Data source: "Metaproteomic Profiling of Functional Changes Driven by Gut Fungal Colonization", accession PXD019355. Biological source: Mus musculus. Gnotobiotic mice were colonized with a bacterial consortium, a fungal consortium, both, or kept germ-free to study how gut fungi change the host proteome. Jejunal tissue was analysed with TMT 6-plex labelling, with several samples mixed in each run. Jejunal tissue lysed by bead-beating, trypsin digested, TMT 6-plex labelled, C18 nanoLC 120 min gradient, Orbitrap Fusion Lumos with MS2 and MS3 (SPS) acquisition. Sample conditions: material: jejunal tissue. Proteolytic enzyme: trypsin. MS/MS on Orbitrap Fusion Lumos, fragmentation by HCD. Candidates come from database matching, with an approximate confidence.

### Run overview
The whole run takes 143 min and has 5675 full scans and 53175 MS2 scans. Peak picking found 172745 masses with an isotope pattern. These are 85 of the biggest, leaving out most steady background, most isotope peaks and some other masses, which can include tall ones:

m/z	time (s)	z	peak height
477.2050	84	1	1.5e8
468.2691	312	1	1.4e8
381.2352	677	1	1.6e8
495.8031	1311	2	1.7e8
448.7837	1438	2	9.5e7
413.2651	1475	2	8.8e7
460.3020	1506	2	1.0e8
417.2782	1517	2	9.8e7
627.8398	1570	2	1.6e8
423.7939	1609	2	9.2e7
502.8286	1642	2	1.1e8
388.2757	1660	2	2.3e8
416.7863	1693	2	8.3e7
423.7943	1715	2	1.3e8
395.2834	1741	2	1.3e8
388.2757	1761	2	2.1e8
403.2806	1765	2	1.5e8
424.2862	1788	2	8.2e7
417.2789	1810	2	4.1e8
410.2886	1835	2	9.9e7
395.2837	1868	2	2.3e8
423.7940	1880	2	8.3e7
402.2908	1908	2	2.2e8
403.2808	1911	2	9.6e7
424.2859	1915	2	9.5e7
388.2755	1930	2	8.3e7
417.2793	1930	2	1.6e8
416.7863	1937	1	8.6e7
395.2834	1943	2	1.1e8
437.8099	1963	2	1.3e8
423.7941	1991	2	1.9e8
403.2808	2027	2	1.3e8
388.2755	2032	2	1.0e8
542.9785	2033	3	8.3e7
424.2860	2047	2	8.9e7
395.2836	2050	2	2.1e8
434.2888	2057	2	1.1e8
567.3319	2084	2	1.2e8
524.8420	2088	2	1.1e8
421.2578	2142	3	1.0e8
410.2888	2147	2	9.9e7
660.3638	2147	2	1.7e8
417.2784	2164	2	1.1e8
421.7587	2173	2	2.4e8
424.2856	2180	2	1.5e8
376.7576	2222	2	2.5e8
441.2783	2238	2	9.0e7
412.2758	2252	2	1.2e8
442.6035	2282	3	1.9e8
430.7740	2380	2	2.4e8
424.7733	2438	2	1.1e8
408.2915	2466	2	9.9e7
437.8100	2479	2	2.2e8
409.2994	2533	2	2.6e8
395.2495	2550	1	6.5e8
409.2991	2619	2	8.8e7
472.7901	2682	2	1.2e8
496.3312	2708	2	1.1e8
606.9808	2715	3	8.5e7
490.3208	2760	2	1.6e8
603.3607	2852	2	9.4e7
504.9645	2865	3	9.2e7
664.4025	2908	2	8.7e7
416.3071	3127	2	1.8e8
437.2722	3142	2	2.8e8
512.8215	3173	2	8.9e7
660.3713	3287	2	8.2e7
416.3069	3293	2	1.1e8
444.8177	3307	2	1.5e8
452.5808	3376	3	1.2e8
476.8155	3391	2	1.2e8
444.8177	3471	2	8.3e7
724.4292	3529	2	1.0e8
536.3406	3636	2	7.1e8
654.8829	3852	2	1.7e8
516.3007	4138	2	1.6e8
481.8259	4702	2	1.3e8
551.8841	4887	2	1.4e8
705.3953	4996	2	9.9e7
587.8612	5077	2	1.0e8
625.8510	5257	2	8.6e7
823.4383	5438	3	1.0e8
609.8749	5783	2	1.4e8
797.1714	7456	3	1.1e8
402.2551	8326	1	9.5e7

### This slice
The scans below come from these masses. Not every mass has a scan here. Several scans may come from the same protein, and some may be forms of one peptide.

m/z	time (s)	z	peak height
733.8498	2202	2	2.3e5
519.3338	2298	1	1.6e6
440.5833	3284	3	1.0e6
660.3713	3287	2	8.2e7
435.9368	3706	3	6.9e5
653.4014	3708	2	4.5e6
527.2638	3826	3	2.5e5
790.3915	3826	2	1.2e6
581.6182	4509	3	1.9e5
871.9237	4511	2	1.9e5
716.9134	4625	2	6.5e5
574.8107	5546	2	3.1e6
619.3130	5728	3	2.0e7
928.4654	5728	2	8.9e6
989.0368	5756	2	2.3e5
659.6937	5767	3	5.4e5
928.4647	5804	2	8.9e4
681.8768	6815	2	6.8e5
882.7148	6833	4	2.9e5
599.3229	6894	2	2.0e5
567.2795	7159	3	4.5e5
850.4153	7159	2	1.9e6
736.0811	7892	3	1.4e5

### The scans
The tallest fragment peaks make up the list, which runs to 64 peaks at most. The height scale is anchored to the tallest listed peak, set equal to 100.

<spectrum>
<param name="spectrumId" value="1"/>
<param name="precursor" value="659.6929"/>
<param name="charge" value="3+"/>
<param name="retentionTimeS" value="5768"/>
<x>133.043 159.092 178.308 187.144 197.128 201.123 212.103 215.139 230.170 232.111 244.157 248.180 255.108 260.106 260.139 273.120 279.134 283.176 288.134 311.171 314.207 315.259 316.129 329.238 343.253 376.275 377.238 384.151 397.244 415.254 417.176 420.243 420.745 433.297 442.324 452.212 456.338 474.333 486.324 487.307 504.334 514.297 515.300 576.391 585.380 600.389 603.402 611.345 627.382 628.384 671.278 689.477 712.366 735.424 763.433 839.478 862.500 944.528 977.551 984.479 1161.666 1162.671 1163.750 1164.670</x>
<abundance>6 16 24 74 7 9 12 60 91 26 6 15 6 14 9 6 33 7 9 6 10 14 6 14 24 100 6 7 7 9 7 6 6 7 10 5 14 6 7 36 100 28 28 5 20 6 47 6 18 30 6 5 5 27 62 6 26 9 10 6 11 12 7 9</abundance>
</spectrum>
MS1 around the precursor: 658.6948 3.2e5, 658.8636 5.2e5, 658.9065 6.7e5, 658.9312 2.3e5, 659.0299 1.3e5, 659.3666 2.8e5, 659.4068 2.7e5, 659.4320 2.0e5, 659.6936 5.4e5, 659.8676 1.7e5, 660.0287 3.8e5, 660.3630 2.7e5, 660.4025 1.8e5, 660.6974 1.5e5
Peak labels: 376.275 y1 +K[TMT6plex], 504.334 y2 +Q, 603.402 y3 +V, 763.433 y4 +C[Carbamidomethyl], 862.500 y5 +V, 215.139 b2 +TL, 314.207 b3 +V, 415.254 b4 +T, 486.324 y2-18, 487.307 y2-17, 244.157 y2-17^2, 197.128 b2-18, 397.244 b4-18, 712.366 b6-18, 984.479 b9-18, 187.144 a2, 201.123 internal-VT, 232.111 internal-VC[Carbamidomethyl]-28, 255.108 internal-GNT-18, 260.106 internal-VC[Carbamidomethyl], 260.139 internal-TW-28, 273.120 internal-GNT, 288.134 internal-TW, 316.129 internal-WE, 417.176 internal-TWE, 133.043 immonium C(cam), 159.092 immonium W, 230.170 whole tag
Hits: {"TLVTWEGNTLVC[Carbamidomethyl]VQK[TMT6plex]": "99%"}

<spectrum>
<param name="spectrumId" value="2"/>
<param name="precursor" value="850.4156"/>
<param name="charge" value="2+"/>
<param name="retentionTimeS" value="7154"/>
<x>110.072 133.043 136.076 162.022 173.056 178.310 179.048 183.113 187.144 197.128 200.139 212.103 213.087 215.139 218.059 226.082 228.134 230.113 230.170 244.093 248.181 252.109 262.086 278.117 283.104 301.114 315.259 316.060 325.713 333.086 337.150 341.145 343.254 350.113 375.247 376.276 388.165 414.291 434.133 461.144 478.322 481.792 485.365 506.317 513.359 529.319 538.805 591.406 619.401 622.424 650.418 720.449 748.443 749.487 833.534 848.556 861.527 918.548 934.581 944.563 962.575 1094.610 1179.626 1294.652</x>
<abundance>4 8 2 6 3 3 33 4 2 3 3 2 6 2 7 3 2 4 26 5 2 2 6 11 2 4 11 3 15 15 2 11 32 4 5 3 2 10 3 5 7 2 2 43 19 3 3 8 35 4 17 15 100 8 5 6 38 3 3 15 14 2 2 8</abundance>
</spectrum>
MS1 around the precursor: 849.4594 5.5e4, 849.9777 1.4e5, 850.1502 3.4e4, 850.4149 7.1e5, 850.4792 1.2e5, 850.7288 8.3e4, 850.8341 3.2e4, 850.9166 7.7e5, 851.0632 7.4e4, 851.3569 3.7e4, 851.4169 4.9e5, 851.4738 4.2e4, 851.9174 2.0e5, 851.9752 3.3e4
Peak labels: 179.048 y1 +C[Carbamidomethyl], 278.117 y2 +V, 343.254 b1 +[TMT6plex]-L, 506.317 b2 +Y, 619.401 b3 +L, 748.443 b4 +E, 861.527 b5 +L, 962.575 b6 +T, 1179.626 b8 +C[Carbamidomethyl]G, 1294.652 b9 +D, 388.165 y3-18, 944.563 b6-18, 315.259 a1, 478.322 a2, 591.406 a3, 720.449 a4, 833.534 a5, 934.581 a6, 173.056 internal-GD, 187.144 internal-LT-28, 197.128 internal-LT-18, 200.139 internal-QV-28, 215.139 internal-LT, 218.059 internal-C[Carbamidomethyl]G, 228.134 internal-QV, 244.093 internal-DQ, 262.086 internal-TC[Carbamidomethyl], 301.114 internal-GDQ, 333.086 internal-C[Carbamidomethyl]GD, 434.133 internal-TC[Carbamidomethyl]GD, 461.144 internal-C[Carbamidomethyl]GDQ, 133.043 immonium C(cam), 136.076 immonium Y, 230.170 whole tag
Hits: {"[TMT6plex]-LYLELTC[Carbamidomethyl]GDQVC[Carbamidomethyl]": "99%"}

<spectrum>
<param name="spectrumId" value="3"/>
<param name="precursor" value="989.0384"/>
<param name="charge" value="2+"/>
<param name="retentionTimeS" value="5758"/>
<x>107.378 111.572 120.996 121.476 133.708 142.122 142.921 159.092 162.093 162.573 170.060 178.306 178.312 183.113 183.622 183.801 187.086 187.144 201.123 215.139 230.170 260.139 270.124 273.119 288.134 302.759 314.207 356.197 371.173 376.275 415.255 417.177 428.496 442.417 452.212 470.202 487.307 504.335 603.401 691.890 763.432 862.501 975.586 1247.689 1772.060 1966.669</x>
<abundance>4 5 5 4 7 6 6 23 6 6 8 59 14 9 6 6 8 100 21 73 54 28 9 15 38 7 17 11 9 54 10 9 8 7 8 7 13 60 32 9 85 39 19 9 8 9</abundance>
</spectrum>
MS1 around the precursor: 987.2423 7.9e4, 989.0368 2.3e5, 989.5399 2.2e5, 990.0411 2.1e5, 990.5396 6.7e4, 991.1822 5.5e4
The same neutral mass as scan 1, at another charge and at about the same time. Recurring here: that scan's b2, b3, b4, y1, y2, y3, y4 and y5.
Peak labels: 376.275 y1 +K[TMT6plex], 504.335 y2 +Q, 603.401 y3 +V, 763.432 y4 +C[Carbamidomethyl], 862.501 y5 +V, 975.586 y6 +L, 1247.689 y9 +GNT, 215.139 b2 +TL, 314.207 b3 +V, 415.255 b4 +T, 487.307 y2-17, 187.144 a2, 183.113 internal-VT-18, 201.123 internal-VT, 260.139 internal-TW-28, 270.124 internal-TW-18, 273.119 internal-GNT, 288.134 internal-TW, 417.177 internal-TWE, 159.092 immonium W, 230.170 whole tag
Hits: {"TLVTWEGNTLVC[Carbamidomethyl]VQK[TMT6plex]": "99%"}

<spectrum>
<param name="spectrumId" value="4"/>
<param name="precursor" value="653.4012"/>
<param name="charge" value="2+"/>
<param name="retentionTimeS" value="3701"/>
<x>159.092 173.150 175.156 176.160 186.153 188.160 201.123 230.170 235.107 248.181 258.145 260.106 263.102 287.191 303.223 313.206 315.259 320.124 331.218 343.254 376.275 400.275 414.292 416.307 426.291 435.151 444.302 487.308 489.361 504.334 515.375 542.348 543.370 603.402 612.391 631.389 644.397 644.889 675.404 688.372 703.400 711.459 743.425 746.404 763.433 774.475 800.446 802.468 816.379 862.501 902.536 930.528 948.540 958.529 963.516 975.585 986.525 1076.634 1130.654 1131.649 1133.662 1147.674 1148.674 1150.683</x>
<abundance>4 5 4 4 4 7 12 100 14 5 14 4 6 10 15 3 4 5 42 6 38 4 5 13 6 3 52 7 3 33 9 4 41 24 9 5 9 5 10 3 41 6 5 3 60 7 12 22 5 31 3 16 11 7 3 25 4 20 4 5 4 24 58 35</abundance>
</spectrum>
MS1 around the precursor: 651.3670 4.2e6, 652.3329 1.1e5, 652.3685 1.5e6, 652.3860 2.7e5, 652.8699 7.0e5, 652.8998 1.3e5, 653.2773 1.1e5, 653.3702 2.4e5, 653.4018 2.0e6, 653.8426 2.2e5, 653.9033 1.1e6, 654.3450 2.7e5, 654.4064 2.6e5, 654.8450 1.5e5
Against scan 1, this peptide measures about 671.27 Da lighter. Recurring here: scan 1's y1, y2, y3, y4 and y5.
Peak labels: 376.275 y1 +K[TMT6plex], 504.334 y2 +Q, 603.402 y3 +V, 763.433 y4 +C[Carbamidomethyl], 862.501 y5 +V, 975.585 y6 +L, 331.218 b1 +[TMT6plex]-T, 444.302 b2 +L, 543.370 b3 +V, 703.400 b4 +C[Carbamidomethyl], 802.468 b5 +V, 930.528 b6 +Q, 487.308 y2-17, 746.404 y4-17, 426.291 b2-18, 303.223 a1, 416.307 a2, 515.375 a3, 675.404 a4, 774.475 a5, 902.536 a6, 644.397 parent-18^2, 644.889 parent-17^2, 260.106 internal-VC[Carbamidomethyl], 230.170 whole tag
Hits: {"[TMT6plex]-TLVC[Carbamidomethyl]VQK[TMT6plex]": "99%"}

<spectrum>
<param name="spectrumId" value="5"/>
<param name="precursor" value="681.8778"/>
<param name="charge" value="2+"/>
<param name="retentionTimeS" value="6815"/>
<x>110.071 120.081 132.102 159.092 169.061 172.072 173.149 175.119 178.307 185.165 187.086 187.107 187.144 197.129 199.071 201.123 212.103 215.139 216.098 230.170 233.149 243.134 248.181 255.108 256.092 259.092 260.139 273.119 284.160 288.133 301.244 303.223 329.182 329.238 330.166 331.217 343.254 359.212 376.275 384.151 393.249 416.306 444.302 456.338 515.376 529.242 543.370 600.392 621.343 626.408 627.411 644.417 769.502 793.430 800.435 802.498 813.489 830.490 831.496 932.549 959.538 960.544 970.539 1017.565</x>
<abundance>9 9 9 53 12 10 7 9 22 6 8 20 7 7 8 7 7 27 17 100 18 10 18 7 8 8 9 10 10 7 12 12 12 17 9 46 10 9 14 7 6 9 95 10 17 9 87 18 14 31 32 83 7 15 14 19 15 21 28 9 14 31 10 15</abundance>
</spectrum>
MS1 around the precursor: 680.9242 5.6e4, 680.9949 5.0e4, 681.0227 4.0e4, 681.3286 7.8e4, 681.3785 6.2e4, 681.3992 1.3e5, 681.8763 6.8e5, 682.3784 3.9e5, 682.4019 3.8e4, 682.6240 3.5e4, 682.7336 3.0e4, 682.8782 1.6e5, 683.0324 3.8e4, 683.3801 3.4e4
Peak labels: 132.102 y1 +L, 233.149 y2 +T, 331.217 b1 +[TMT6plex]-T, 444.302 b2 +L, 543.370 b3 +V, 644.417 b4 +T, 830.490 b5 +W, 959.538 b6 +E, 215.139 y2-18, 329.182 y3-18, 330.166 y3-17, 626.408 b4-18, 303.223 a1, 416.306 a2, 515.376 a3, 802.498 a5, 172.072 internal-GN, 201.123 internal-VT, 216.098 internal-NT, 255.108 internal-GNT-18, 260.139 internal-TW-28, 273.119 internal-GNT, 288.133 internal-TW, 159.092 immonium W, 230.170 whole tag
Hits: {"[TMT6plex]-TLVTWEGNTL": "99%"}

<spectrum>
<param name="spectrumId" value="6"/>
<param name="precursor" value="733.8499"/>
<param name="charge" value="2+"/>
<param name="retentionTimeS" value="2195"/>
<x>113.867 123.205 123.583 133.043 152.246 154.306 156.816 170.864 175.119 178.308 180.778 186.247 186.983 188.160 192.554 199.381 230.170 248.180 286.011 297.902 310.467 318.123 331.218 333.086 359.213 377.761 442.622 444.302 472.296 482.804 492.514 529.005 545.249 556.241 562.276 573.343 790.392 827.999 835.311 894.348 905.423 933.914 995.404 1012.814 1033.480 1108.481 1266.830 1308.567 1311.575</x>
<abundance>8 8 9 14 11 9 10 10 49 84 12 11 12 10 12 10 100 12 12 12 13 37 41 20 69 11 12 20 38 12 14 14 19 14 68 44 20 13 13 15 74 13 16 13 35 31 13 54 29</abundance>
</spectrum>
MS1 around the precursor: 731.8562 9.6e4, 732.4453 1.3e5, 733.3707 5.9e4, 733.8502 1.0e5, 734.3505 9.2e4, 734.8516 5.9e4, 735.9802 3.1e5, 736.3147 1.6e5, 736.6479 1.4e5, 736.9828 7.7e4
Peak labels: 175.119 y1 +R, 562.276 y4 +QVC[Carbamidomethyl], 894.348 y7 +C[Carbamidomethyl]GD, 995.404 y8 +T, 1108.481 y9 +L, 359.213 b1 +[TMT6plex]-E, 472.296 b2 +L, 573.343 b3 +T, 790.392 b5 +C[Carbamidomethyl]G, 905.423 b6 +D, 1033.480 b7 +Q, 318.123 y2-17, 545.249 y4-17, 331.218 a1, 444.302 a2, 333.086 internal-C[Carbamidomethyl]GD, 133.043 immonium C(cam), 230.170 whole tag
Hits: {"[TMT6plex]-ELTC[Carbamidomethyl]GDQVC[Carbamidomethyl]R": "99%"}

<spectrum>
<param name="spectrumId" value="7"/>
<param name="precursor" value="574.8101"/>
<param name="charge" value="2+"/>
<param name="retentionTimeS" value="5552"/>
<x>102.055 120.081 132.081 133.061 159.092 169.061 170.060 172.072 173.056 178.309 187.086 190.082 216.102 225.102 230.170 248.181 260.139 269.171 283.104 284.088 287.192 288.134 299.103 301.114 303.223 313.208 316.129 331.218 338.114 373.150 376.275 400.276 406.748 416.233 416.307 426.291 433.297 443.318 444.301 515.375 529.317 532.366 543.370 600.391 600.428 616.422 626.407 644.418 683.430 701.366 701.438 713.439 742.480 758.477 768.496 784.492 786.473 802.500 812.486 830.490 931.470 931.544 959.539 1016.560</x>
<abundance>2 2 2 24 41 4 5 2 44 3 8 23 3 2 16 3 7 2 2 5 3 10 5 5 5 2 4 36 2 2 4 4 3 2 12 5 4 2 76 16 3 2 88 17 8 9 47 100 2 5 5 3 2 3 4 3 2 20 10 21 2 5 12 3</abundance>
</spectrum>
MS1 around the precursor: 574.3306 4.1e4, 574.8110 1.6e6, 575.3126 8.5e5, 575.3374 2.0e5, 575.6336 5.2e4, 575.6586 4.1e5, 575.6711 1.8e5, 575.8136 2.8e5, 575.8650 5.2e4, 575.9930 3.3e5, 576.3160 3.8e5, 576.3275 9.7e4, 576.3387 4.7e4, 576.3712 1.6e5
Against scan 5, the neutral mass is about 214.14 Da lighter. Recurring here: that scan's b1, b2, b3, b4, b5 and b6.
Peak labels: 133.061 y1 +N, 190.082 y2 +G, 331.218 b1 +[TMT6plex]-T, 444.301 b2 +L, 543.370 b3 +V, 644.418 b4 +T, 830.490 b5 +W, 959.539 b6 +E, 1016.560 b7 +G, 172.072 y2-18, 173.056 y2-17, 301.114 y3-18, 426.291 b2-18, 626.407 b4-18, 812.486 b5-18, 303.223 a1, 416.307 a2, 515.375 a3, 616.422 a4, 802.500 a5, 931.544 a6, 260.139 internal-TW-28, 288.134 internal-TW, 316.129 internal-WE, 373.150 internal-WEG, 102.055 immonium E, 159.092 immonium W, 230.170 whole tag
Hits: {"[TMT6plex]-TLVTWEGN": "99%"}

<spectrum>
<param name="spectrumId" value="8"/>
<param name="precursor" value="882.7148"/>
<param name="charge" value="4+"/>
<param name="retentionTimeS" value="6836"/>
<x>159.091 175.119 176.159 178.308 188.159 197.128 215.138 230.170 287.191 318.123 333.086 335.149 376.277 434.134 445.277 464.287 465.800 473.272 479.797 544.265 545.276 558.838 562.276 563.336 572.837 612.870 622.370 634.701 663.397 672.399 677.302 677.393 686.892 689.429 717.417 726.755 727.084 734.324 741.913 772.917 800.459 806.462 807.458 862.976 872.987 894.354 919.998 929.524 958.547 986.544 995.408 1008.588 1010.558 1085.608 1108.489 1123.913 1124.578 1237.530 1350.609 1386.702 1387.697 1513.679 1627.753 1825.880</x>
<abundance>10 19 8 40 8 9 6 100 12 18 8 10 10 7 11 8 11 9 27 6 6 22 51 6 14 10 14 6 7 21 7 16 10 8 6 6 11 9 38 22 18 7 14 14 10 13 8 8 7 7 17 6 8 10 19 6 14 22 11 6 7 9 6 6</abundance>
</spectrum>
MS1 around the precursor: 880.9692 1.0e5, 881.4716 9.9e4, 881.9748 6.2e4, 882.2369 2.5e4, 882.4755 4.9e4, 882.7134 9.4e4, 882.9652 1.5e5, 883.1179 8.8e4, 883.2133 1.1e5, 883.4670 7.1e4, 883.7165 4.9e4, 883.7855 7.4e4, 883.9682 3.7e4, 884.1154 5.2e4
Against scan 6, this peptide measures about 2061.14 Da heavier. The peaks in common include scan 6's y1, y4, y7, y8 and y9.
Peak labels: 175.119 y1 +R, 335.149 y2 +C[Carbamidomethyl], 562.276 y4 +QV, 677.302 y5 +D, 734.324 y6 +G, 894.354 y7 +C[Carbamidomethyl], 995.408 y8 +T, 1108.489 y9 +L, 1237.530 y10 +E, 1350.609 y11 +L, 1513.679 y12 +Y, 287.191 b1 +[TMT6plex]-G, 473.272 b2 +W, 479.797 b4^2 +K[TMT6plex]Q, 572.837 b5^2 +W, 622.370 b6^2 +V, 686.892 b7^2 +E, 772.917 b9^2 +GD, 634.701 b10^3 +K[TMT6plex], 672.399 b11^3 +L, 726.755 b12^3 +Y, 807.458 b14^3 +LE, 318.123 y2-17, 544.265 y4-18, 445.277 a2, 197.128 internal-LT-18, 215.138 internal-LT, 333.086 internal-C[Carbamidomethyl]GD, 434.134 internal-TC[Carbamidomethyl]GD, 159.091 immonium W, 230.170 whole tag, 727.084 b12^3 iso1
Hits: {"[TMT6plex]-GWK[TMT6plex]QWVEGDK[TMT6plex]LYLELTC[Carbamidomethyl]GDQVC[Carbamidomethyl]R": "99%"}

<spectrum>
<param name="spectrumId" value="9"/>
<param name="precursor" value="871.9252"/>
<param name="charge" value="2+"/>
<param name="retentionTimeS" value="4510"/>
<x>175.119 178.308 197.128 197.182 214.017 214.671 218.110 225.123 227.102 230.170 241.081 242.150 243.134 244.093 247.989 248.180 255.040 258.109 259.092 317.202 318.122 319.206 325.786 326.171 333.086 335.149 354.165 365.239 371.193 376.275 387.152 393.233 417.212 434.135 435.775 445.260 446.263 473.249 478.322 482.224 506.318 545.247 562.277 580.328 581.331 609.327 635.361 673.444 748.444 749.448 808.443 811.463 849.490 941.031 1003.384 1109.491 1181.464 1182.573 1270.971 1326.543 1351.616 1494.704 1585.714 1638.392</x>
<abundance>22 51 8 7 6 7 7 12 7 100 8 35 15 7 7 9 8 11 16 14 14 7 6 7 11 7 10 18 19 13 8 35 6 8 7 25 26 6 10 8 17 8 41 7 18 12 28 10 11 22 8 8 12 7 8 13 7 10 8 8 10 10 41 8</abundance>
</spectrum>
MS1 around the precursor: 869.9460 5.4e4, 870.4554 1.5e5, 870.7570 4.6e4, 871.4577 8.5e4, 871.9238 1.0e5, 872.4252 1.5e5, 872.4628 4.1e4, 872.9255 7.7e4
Against scan 6, this peptide measures about 276.15 Da heavier. Recurring here: scan 6's y1 and y4. Shifted by that mass: that scan's b1 to 635.361 (b3 here), b2 to 748.444 (b4 here), b3 to 849.490 (b5 here).
Peak labels: 175.119 y1 +R, 335.149 y2 +C[Carbamidomethyl], 562.277 y4 +QV, 393.233 b1 +[TMT6plex]-Y, 506.318 b2 +L, 635.361 b3 +E, 748.444 b4 +L, 849.490 b5 +T, 318.122 y2-17, 545.247 y4-17, 365.239 a1, 478.322 a2, 333.086 internal-C[Carbamidomethyl]GD, 434.135 internal-TC[Carbamidomethyl]GD, 230.170 whole tag
Hits: {"[TMT6plex]-YLELTC[Carbamidomethyl]GDQVC[Carbamidomethyl]R": "99%"}

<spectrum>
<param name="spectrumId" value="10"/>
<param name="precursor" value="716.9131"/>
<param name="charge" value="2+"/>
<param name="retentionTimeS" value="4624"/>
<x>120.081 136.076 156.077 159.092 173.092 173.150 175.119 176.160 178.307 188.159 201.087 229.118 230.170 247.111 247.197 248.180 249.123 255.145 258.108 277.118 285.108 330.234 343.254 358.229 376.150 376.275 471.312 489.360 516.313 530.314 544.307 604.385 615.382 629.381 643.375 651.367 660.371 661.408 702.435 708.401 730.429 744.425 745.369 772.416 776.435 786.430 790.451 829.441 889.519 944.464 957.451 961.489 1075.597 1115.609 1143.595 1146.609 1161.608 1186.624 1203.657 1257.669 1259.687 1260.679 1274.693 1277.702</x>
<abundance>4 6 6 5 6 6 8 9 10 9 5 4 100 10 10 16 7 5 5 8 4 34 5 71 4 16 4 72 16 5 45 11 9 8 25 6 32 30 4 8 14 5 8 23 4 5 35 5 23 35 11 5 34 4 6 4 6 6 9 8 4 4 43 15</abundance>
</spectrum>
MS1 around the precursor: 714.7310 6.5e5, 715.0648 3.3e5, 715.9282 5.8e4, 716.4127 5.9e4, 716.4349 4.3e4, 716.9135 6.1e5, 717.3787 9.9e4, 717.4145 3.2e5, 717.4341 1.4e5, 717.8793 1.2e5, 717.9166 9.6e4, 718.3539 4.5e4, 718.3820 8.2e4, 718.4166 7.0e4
Peak labels: 489.360 y2 +K[TMT6plex]L, 604.385 y3 +D, 661.408 y4 +G, 790.451 y5 +E, 889.519 y6 +V, 1075.597 y7 +W, 358.229 b1 +[TMT6plex]-Q, 544.307 b2 +W, 643.375 b3 +V, 772.416 b4 +E, 829.441 b5 +G, 944.464 b6 +D, 651.367 b7^2 +K[TMT6plex], 330.234 a1, 516.313 a2, 615.382 a3, 744.425 a4, 708.401 parent-17^2, 229.118 internal-VE, 530.314 internal-GDK[TMT6plex], 159.092 immonium W, 230.170 whole tag
Hits: {"[TMT6plex]-QWVEGDK[TMT6plex]L": "99%"}

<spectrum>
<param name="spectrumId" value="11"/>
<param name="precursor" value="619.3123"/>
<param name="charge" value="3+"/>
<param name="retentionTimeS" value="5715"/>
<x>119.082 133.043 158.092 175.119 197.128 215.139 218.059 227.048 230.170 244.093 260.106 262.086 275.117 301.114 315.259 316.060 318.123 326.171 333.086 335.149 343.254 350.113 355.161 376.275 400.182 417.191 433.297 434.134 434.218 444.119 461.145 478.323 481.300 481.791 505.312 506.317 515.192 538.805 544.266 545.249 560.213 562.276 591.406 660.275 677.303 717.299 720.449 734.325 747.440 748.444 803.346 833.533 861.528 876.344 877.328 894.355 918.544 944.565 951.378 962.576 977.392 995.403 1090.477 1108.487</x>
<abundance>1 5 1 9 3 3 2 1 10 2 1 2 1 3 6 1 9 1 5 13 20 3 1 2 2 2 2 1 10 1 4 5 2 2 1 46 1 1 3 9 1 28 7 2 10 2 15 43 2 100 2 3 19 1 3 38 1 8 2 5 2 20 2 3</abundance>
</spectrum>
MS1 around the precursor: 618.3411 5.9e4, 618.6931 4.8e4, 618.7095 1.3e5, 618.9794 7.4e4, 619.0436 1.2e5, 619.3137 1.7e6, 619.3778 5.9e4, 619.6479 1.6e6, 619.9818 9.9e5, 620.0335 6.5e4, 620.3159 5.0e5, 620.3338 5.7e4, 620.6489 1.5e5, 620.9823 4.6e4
Against scan 9, the neutral mass is about 113.08 Da heavier. The peaks in common include scan 9's y1, y2 and y4. Moved by the same mass: scan 9's b1 to 506.317 (b2 here), b3 to 748.444 (b4 here), b4 to 861.528 (b5 here), b5 to 962.576 (b6 here).
Peak labels: 175.119 y1 +R, 335.149 y2 +C[Carbamidomethyl], 434.218 y3 +V, 562.276 y4 +Q, 677.303 y5 +D, 734.325 y6 +G, 894.355 y7 +C[Carbamidomethyl], 995.403 y8 +T, 1108.487 y9 +L, 343.254 b1 +[TMT6plex]-L, 506.317 b2 +Y, 748.444 b4 +LE, 861.528 b5 +L, 962.576 b6 +T, 158.092 y1-17, 318.123 y2-17, 417.191 y3-17, 544.266 y4-18, 545.249 y4-17, 660.275 y5-17, 717.299 y6-17, 876.344 y7-18, 877.328 y7-17, 977.392 y8-18, 1090.477 y9-18, 944.565 b6-18, 315.259 a1, 478.323 a2, 591.406 a3, 720.449 a4, 833.533 a5, 197.128 internal-LT-18, 215.139 internal-LT, 218.059 internal-C[Carbamidomethyl]G, 244.093 internal-DQ, 260.106 internal-VC[Carbamidomethyl], 262.086 internal-TC[Carbamidomethyl], 301.114 internal-GDQ, 333.086 internal-C[Carbamidomethyl]GD, 400.182 internal-GDQV, 434.134 internal-TC[Carbamidomethyl]GD, 461.145 internal-C[Carbamidomethyl]GDQ, 133.043 immonium C(cam), 230.170 whole tag
Hits: {"[TMT6plex]-LYLELTC[Carbamidomethyl]GDQVC[Carbamidomethyl]R": "99%"}

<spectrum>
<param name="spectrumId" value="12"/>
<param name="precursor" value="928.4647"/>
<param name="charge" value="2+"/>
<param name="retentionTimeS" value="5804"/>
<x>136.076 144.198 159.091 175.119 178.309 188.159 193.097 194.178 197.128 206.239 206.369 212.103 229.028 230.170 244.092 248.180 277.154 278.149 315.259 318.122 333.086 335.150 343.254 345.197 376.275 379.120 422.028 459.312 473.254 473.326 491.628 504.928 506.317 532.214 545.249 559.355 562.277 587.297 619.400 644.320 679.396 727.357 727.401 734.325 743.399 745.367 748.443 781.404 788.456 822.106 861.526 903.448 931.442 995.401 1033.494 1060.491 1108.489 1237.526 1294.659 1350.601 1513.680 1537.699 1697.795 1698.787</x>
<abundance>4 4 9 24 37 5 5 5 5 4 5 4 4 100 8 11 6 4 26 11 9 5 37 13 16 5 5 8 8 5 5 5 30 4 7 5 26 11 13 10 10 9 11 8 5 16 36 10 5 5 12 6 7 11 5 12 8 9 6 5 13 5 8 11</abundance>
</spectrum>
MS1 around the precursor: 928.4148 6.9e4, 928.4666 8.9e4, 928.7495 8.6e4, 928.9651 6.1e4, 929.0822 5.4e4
Same neutral mass as scan 11, at another charge. Recurring here: scan 11's b4, b5, y1, y2, y4, y6, y8 and y9.
Peak labels: 175.119 y1 +R, 335.150 y2 +C[Carbamidomethyl], 562.277 y4 +QV, 734.325 y6 +GD, 995.401 y8 +TC[Carbamidomethyl], 1108.489 y9 +L, 1237.526 y10 +E, 1350.601 y11 +L, 1513.680 y12 +Y, 343.254 b1 +[TMT6plex]-L, 506.317 b2 +Y, 619.400 b3 +L, 748.443 b4 +E, 861.526 b5 +L, 1294.659 b9, 318.122 y2-17, 545.249 y4-17, 315.259 a1, 333.086 internal-C[Carbamidomethyl]GD, 136.076 immonium Y, 230.170 whole tag
Hits: {"[TMT6plex]-LYLELTC[Carbamidomethyl]GDQVC[Carbamidomethyl]R": "99%"}

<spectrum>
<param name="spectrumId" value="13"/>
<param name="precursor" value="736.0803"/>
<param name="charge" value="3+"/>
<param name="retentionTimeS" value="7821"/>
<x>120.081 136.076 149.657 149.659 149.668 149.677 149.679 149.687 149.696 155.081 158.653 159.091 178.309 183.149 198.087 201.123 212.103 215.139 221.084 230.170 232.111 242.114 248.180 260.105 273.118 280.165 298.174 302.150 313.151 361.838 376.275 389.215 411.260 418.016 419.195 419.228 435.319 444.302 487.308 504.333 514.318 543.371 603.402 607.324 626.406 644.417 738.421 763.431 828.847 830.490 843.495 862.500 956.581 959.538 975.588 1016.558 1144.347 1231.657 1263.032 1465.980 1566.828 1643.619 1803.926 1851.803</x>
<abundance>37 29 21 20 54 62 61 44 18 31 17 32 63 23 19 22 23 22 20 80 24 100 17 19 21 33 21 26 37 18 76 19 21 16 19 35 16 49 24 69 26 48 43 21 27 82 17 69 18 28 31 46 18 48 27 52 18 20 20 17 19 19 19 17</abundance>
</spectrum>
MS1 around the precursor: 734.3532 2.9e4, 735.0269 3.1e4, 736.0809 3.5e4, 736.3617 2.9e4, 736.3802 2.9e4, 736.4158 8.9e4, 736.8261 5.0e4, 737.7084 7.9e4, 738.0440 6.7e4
Relative to scan 3, this peptide measures about 229.16 Da heavier. Shared peaks include scan 3's y1, y2, y3, y4, y5 and y6. Moved by the same mass: scan 3's b2 to 444.302, b3 to 543.371, b4 to 644.417.
Peak labels: 376.275 y1 +K[TMT6plex], 504.333 y2 +Q, 603.402 y3 +V, 763.431 y4 +C[Carbamidomethyl], 862.500 y5 +V, 975.588 y6 +L, 444.302 b2 +[TMT6plex]-TL, 543.371 b3 +V, 644.417 b4 +T, 830.490 b5 +W, 959.538 b6 +E, 1016.558 b7 +G, 1231.657 b9 +NT, 487.308 y2-17, 626.406 b4-18, 273.118 internal-GNT, 159.091 immonium W, 230.170 whole tag
Hits: {"[TMT6plex]-TLVTWEGNTLVC[Carbamidomethyl]VQK[TMT6plex]": "99%"}

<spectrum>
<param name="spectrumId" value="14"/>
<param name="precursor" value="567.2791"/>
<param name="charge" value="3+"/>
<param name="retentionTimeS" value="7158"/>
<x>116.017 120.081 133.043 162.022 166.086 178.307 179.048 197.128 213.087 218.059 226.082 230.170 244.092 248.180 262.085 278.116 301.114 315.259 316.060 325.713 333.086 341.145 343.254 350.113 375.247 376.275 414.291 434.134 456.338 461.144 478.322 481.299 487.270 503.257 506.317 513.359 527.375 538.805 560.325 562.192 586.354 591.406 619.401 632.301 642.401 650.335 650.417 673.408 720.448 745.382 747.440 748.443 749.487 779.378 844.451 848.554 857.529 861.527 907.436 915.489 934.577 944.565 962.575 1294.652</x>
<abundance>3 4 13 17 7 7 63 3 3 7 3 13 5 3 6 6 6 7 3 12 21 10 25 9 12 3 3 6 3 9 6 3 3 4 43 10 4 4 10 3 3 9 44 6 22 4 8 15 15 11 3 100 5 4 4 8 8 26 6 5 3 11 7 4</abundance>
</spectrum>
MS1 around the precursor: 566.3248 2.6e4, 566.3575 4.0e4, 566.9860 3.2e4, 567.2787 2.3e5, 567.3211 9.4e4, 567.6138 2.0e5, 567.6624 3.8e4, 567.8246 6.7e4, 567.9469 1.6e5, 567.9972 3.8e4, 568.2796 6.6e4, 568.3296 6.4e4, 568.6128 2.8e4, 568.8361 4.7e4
The same neutral mass as scan 2, at another charge and at about the same time. The peaks in common include that scan's b2, b3, b4, b5, b6, b9, y1 and y2.
Peak labels: 179.048 y1 +C[Carbamidomethyl], 278.116 y2 +V, 343.254 b1 +[TMT6plex]-L, 506.317 b2 +Y, 619.401 b3 +L, 748.443 b4 +E, 861.527 b5 +L, 962.575 b6 +T, 1294.652 b9 +C[Carbamidomethyl]GD, 944.565 b6-18, 315.259 a1, 478.322 a2, 591.406 a3, 720.448 a4, 934.577 a6, 218.059 internal-C[Carbamidomethyl]G, 244.092 internal-DQ, 262.085 internal-TC[Carbamidomethyl], 301.114 internal-GDQ, 333.086 internal-C[Carbamidomethyl]GD, 434.134 internal-TC[Carbamidomethyl]GD, 461.144 internal-C[Carbamidomethyl]GDQ, 133.043 immonium C(cam), 230.170 whole tag
Hits: {"[TMT6plex]-LYLELTC[Carbamidomethyl]GDQVC[Carbamidomethyl]": "99%"}

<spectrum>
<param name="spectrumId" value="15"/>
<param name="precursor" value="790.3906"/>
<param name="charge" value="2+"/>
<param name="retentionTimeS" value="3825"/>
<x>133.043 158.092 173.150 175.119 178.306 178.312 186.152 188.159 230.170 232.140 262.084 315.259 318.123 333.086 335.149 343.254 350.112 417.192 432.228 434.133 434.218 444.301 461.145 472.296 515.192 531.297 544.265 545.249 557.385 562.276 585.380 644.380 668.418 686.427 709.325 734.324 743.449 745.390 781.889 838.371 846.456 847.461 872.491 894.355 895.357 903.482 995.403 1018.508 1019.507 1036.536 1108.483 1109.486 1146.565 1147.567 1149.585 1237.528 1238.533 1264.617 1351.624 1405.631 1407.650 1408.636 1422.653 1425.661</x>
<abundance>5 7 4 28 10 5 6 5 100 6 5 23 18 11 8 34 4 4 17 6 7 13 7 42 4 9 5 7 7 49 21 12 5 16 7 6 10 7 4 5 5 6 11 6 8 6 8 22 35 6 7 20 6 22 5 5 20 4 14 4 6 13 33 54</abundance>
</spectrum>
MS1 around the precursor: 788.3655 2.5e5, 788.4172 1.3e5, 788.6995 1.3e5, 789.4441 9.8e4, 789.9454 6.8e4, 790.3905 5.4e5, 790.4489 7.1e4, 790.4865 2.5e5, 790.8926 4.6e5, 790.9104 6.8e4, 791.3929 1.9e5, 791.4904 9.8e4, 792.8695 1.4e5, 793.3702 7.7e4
Compared with scan 6, the neutral mass is about 113.08 Da heavier. Shared peaks include that scan's y1, y4, y7, y8 and y9. Shifted by that mass: scan 6's b1 to 472.296 (b2 here), b2 to 585.380 (b3 here), b3 to 686.427 (b4 here), b5 to 903.482 (b6 here), b6 to 1018.508 (b7 here).
Peak labels: 175.119 y1 +R, 335.149 y2 +C[Carbamidomethyl], 434.218 y3 +V, 562.276 y4 +Q, 734.324 y6 +GD, 894.355 y7 +C[Carbamidomethyl], 995.403 y8 +T, 1108.483 y9 +L, 1237.528 y10 +E, 343.254 b1 +[TMT6plex]-L, 472.296 b2 +E, 585.380 b3 +L, 686.427 b4 +T, 846.456 b5 +C[Carbamidomethyl], 903.482 b6 +G, 1018.508 b7 +D, 1146.565 b8 +Q, 158.092 y1-17, 318.123 y2-17, 417.192 y3-17, 544.265 y4-18, 545.249 y4-17, 668.418 b4-18, 315.259 a1, 444.301 a2, 557.385 a3, 262.084 internal-TC[Carbamidomethyl], 333.086 internal-C[Carbamidomethyl]GD, 434.133 internal-TC[Carbamidomethyl]GD, 461.145 internal-C[Carbamidomethyl]GDQ, 133.043 immonium C(cam), 230.170 whole tag
Hits: {"[TMT6plex]-LELTC[Carbamidomethyl]GDQVC[Carbamidomethyl]R": "99%"}

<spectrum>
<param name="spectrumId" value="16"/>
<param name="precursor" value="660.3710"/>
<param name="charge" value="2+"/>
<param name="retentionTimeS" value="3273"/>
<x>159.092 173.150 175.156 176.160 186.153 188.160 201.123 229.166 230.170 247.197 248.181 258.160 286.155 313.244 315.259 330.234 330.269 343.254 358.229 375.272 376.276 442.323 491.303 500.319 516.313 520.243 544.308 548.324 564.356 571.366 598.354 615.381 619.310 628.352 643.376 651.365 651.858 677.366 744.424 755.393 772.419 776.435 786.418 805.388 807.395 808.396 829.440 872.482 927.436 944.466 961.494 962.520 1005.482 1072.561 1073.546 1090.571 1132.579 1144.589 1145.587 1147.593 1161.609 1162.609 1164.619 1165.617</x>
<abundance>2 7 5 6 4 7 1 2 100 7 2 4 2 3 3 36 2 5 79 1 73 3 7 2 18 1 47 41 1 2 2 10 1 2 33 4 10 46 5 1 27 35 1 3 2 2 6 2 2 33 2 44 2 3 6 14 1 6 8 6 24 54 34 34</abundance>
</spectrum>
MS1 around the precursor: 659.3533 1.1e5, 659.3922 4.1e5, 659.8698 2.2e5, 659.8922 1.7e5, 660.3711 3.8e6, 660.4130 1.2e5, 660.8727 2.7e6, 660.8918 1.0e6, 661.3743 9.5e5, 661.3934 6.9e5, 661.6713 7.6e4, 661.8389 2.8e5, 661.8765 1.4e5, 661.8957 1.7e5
Against scan 10, this peptide measures about 113.08 Da lighter. The peaks in common include scan 10's b1, b2, b3, b4, b5 and b6. Moved by the same mass: that scan's y2 to 376.276 (y1 here), y3 to 491.303 (y2 here), y4 to 548.324 (y3 here), y5 to 677.366 (y4 here), y6 to 776.435 (y5 here).
Peak labels: 376.276 y1 +K[TMT6plex], 491.303 y2 +D, 548.324 y3 +G, 677.366 y4 +E, 776.435 y5 +V, 962.520 y6 +W, 358.229 b1 +[TMT6plex]-Q, 544.308 b2 +W, 643.376 b3 +V, 772.419 b4 +E, 829.440 b5 +G, 944.466 b6 +D, 755.393 b4-17, 927.436 b6-17, 330.234 a1, 516.313 a2, 615.381 a3, 744.424 a4, 651.365 parent-18^2, 651.858 parent-17^2, 258.160 internal-WV-28, 286.155 internal-WV, 159.092 immonium W, 230.170 whole tag
Hits: {"[TMT6plex]-QWVEGDK[TMT6plex]": "99%"}

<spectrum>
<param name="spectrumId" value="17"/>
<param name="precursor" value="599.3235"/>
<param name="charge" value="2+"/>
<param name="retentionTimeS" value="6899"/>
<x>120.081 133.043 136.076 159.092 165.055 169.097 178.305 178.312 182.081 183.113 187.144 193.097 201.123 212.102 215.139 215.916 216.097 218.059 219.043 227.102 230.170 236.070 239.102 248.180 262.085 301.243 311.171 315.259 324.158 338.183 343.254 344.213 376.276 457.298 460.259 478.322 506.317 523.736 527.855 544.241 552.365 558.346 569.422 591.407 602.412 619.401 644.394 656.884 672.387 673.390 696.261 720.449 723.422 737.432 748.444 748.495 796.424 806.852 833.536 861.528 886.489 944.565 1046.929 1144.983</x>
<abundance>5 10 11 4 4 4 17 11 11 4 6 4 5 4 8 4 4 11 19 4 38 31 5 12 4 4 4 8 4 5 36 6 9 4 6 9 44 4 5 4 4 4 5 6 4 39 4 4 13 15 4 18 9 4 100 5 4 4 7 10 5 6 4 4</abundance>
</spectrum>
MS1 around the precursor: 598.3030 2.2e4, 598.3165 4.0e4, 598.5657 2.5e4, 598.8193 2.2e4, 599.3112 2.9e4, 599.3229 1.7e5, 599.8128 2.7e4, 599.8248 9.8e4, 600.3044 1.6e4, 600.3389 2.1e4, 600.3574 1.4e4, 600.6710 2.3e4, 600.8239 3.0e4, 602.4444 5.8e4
Against scan 14, the neutral mass is about 502.18 Da lighter. Recurring here: that scan's b1, b2, b3, b4 and b5.
Peak labels: 236.070 y2 +C[Carbamidomethyl]G, 343.254 b1 +[TMT6plex]-L, 506.317 b2 +Y, 619.401 b3 +L, 748.444 b4 +E, 861.528 b5 +L, 218.059 y2-18, 944.565 b6-18, 315.259 a1, 478.322 a2, 591.407 a3, 720.449 a4, 833.536 a5, 187.144 internal-LT-28, 215.139 internal-LT, 262.085 internal-TC[Carbamidomethyl], 133.043 immonium C(cam), 136.076 immonium Y, 230.170 whole tag
Hits: {"[TMT6plex]-LYLELTC[Carbamidomethyl]G": "99%"}

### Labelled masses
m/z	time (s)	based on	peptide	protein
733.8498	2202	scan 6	[TMT6plex]-ELTC[Carbamidomethyl]GDQVC[Carbamidomethyl]R	Rbp2
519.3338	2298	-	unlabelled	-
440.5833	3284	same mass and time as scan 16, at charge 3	[TMT6plex]-QWVEGDK[TMT6plex]	Rbp2
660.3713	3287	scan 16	[TMT6plex]-QWVEGDK[TMT6plex]	Rbp2
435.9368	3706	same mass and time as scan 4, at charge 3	[TMT6plex]-TLVC[Carbamidomethyl]VQK[TMT6plex]	Rbp2
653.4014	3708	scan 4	[TMT6plex]-TLVC[Carbamidomethyl]VQK[TMT6plex]	Rbp2
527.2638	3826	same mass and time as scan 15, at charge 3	[TMT6plex]-LELTC[Carbamidomethyl]GDQVC[Carbamidomethyl]R	Rbp2
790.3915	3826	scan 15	[TMT6plex]-LELTC[Carbamidomethyl]GDQVC[Carbamidomethyl]R	Rbp2
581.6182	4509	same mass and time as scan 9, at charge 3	[TMT6plex]-YLELTC[Carbamidomethyl]GDQVC[Carbamidomethyl]R	Rbp2
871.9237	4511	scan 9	[TMT6plex]-YLELTC[Carbamidomethyl]GDQVC[Carbamidomethyl]R	Rbp2
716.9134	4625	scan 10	[TMT6plex]-QWVEGDK[TMT6plex]L	Rbp2
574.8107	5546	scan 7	[TMT6plex]-TLVTWEGN	Rbp2
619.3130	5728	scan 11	[TMT6plex]-LYLELTC[Carbamidomethyl]GDQVC[Carbamidomethyl]R	Rbp2
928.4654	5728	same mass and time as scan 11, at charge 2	[TMT6plex]-LYLELTC[Carbamidomethyl]GDQVC[Carbamidomethyl]R	Rbp2
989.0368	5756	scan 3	TLVTWEGNTLVC[Carbamidomethyl]VQK[TMT6plex]	Rbp2
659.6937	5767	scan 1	TLVTWEGNTLVC[Carbamidomethyl]VQK[TMT6plex]	Rbp2
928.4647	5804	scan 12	[TMT6plex]-LYLELTC[Carbamidomethyl]GDQVC[Carbamidomethyl]R	Rbp2
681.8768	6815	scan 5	[TMT6plex]-TLVTWEGNTL	Rbp2
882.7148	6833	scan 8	[TMT6plex]-GWK[TMT6plex]QWVEGDK[TMT6plex]LYLELTC[Carbamidomethyl]GDQVC[Carbamidomethyl]R	Rbp2
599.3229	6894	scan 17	[TMT6plex]-LYLELTC[Carbamidomethyl]G	Rbp2
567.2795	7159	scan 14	[TMT6plex]-LYLELTC[Carbamidomethyl]GDQVC[Carbamidomethyl]	Rbp2
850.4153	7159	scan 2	[TMT6plex]-LYLELTC[Carbamidomethyl]GDQVC[Carbamidomethyl]	Rbp2
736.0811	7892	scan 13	[TMT6plex]-TLVTWEGNTLVC[Carbamidomethyl]VQK[TMT6plex]	Rbp2

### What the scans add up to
- Scans 1, 2, 3, 4, 5, 6, 7, 8, 9, 10, 11, 12, 13, 14, 15, 16 and 17: 13 peptides of Retinol-binding protein 2 (Rbp2, Q08652). These scans cover residues 85-99 and 106-128 of its 134 residues.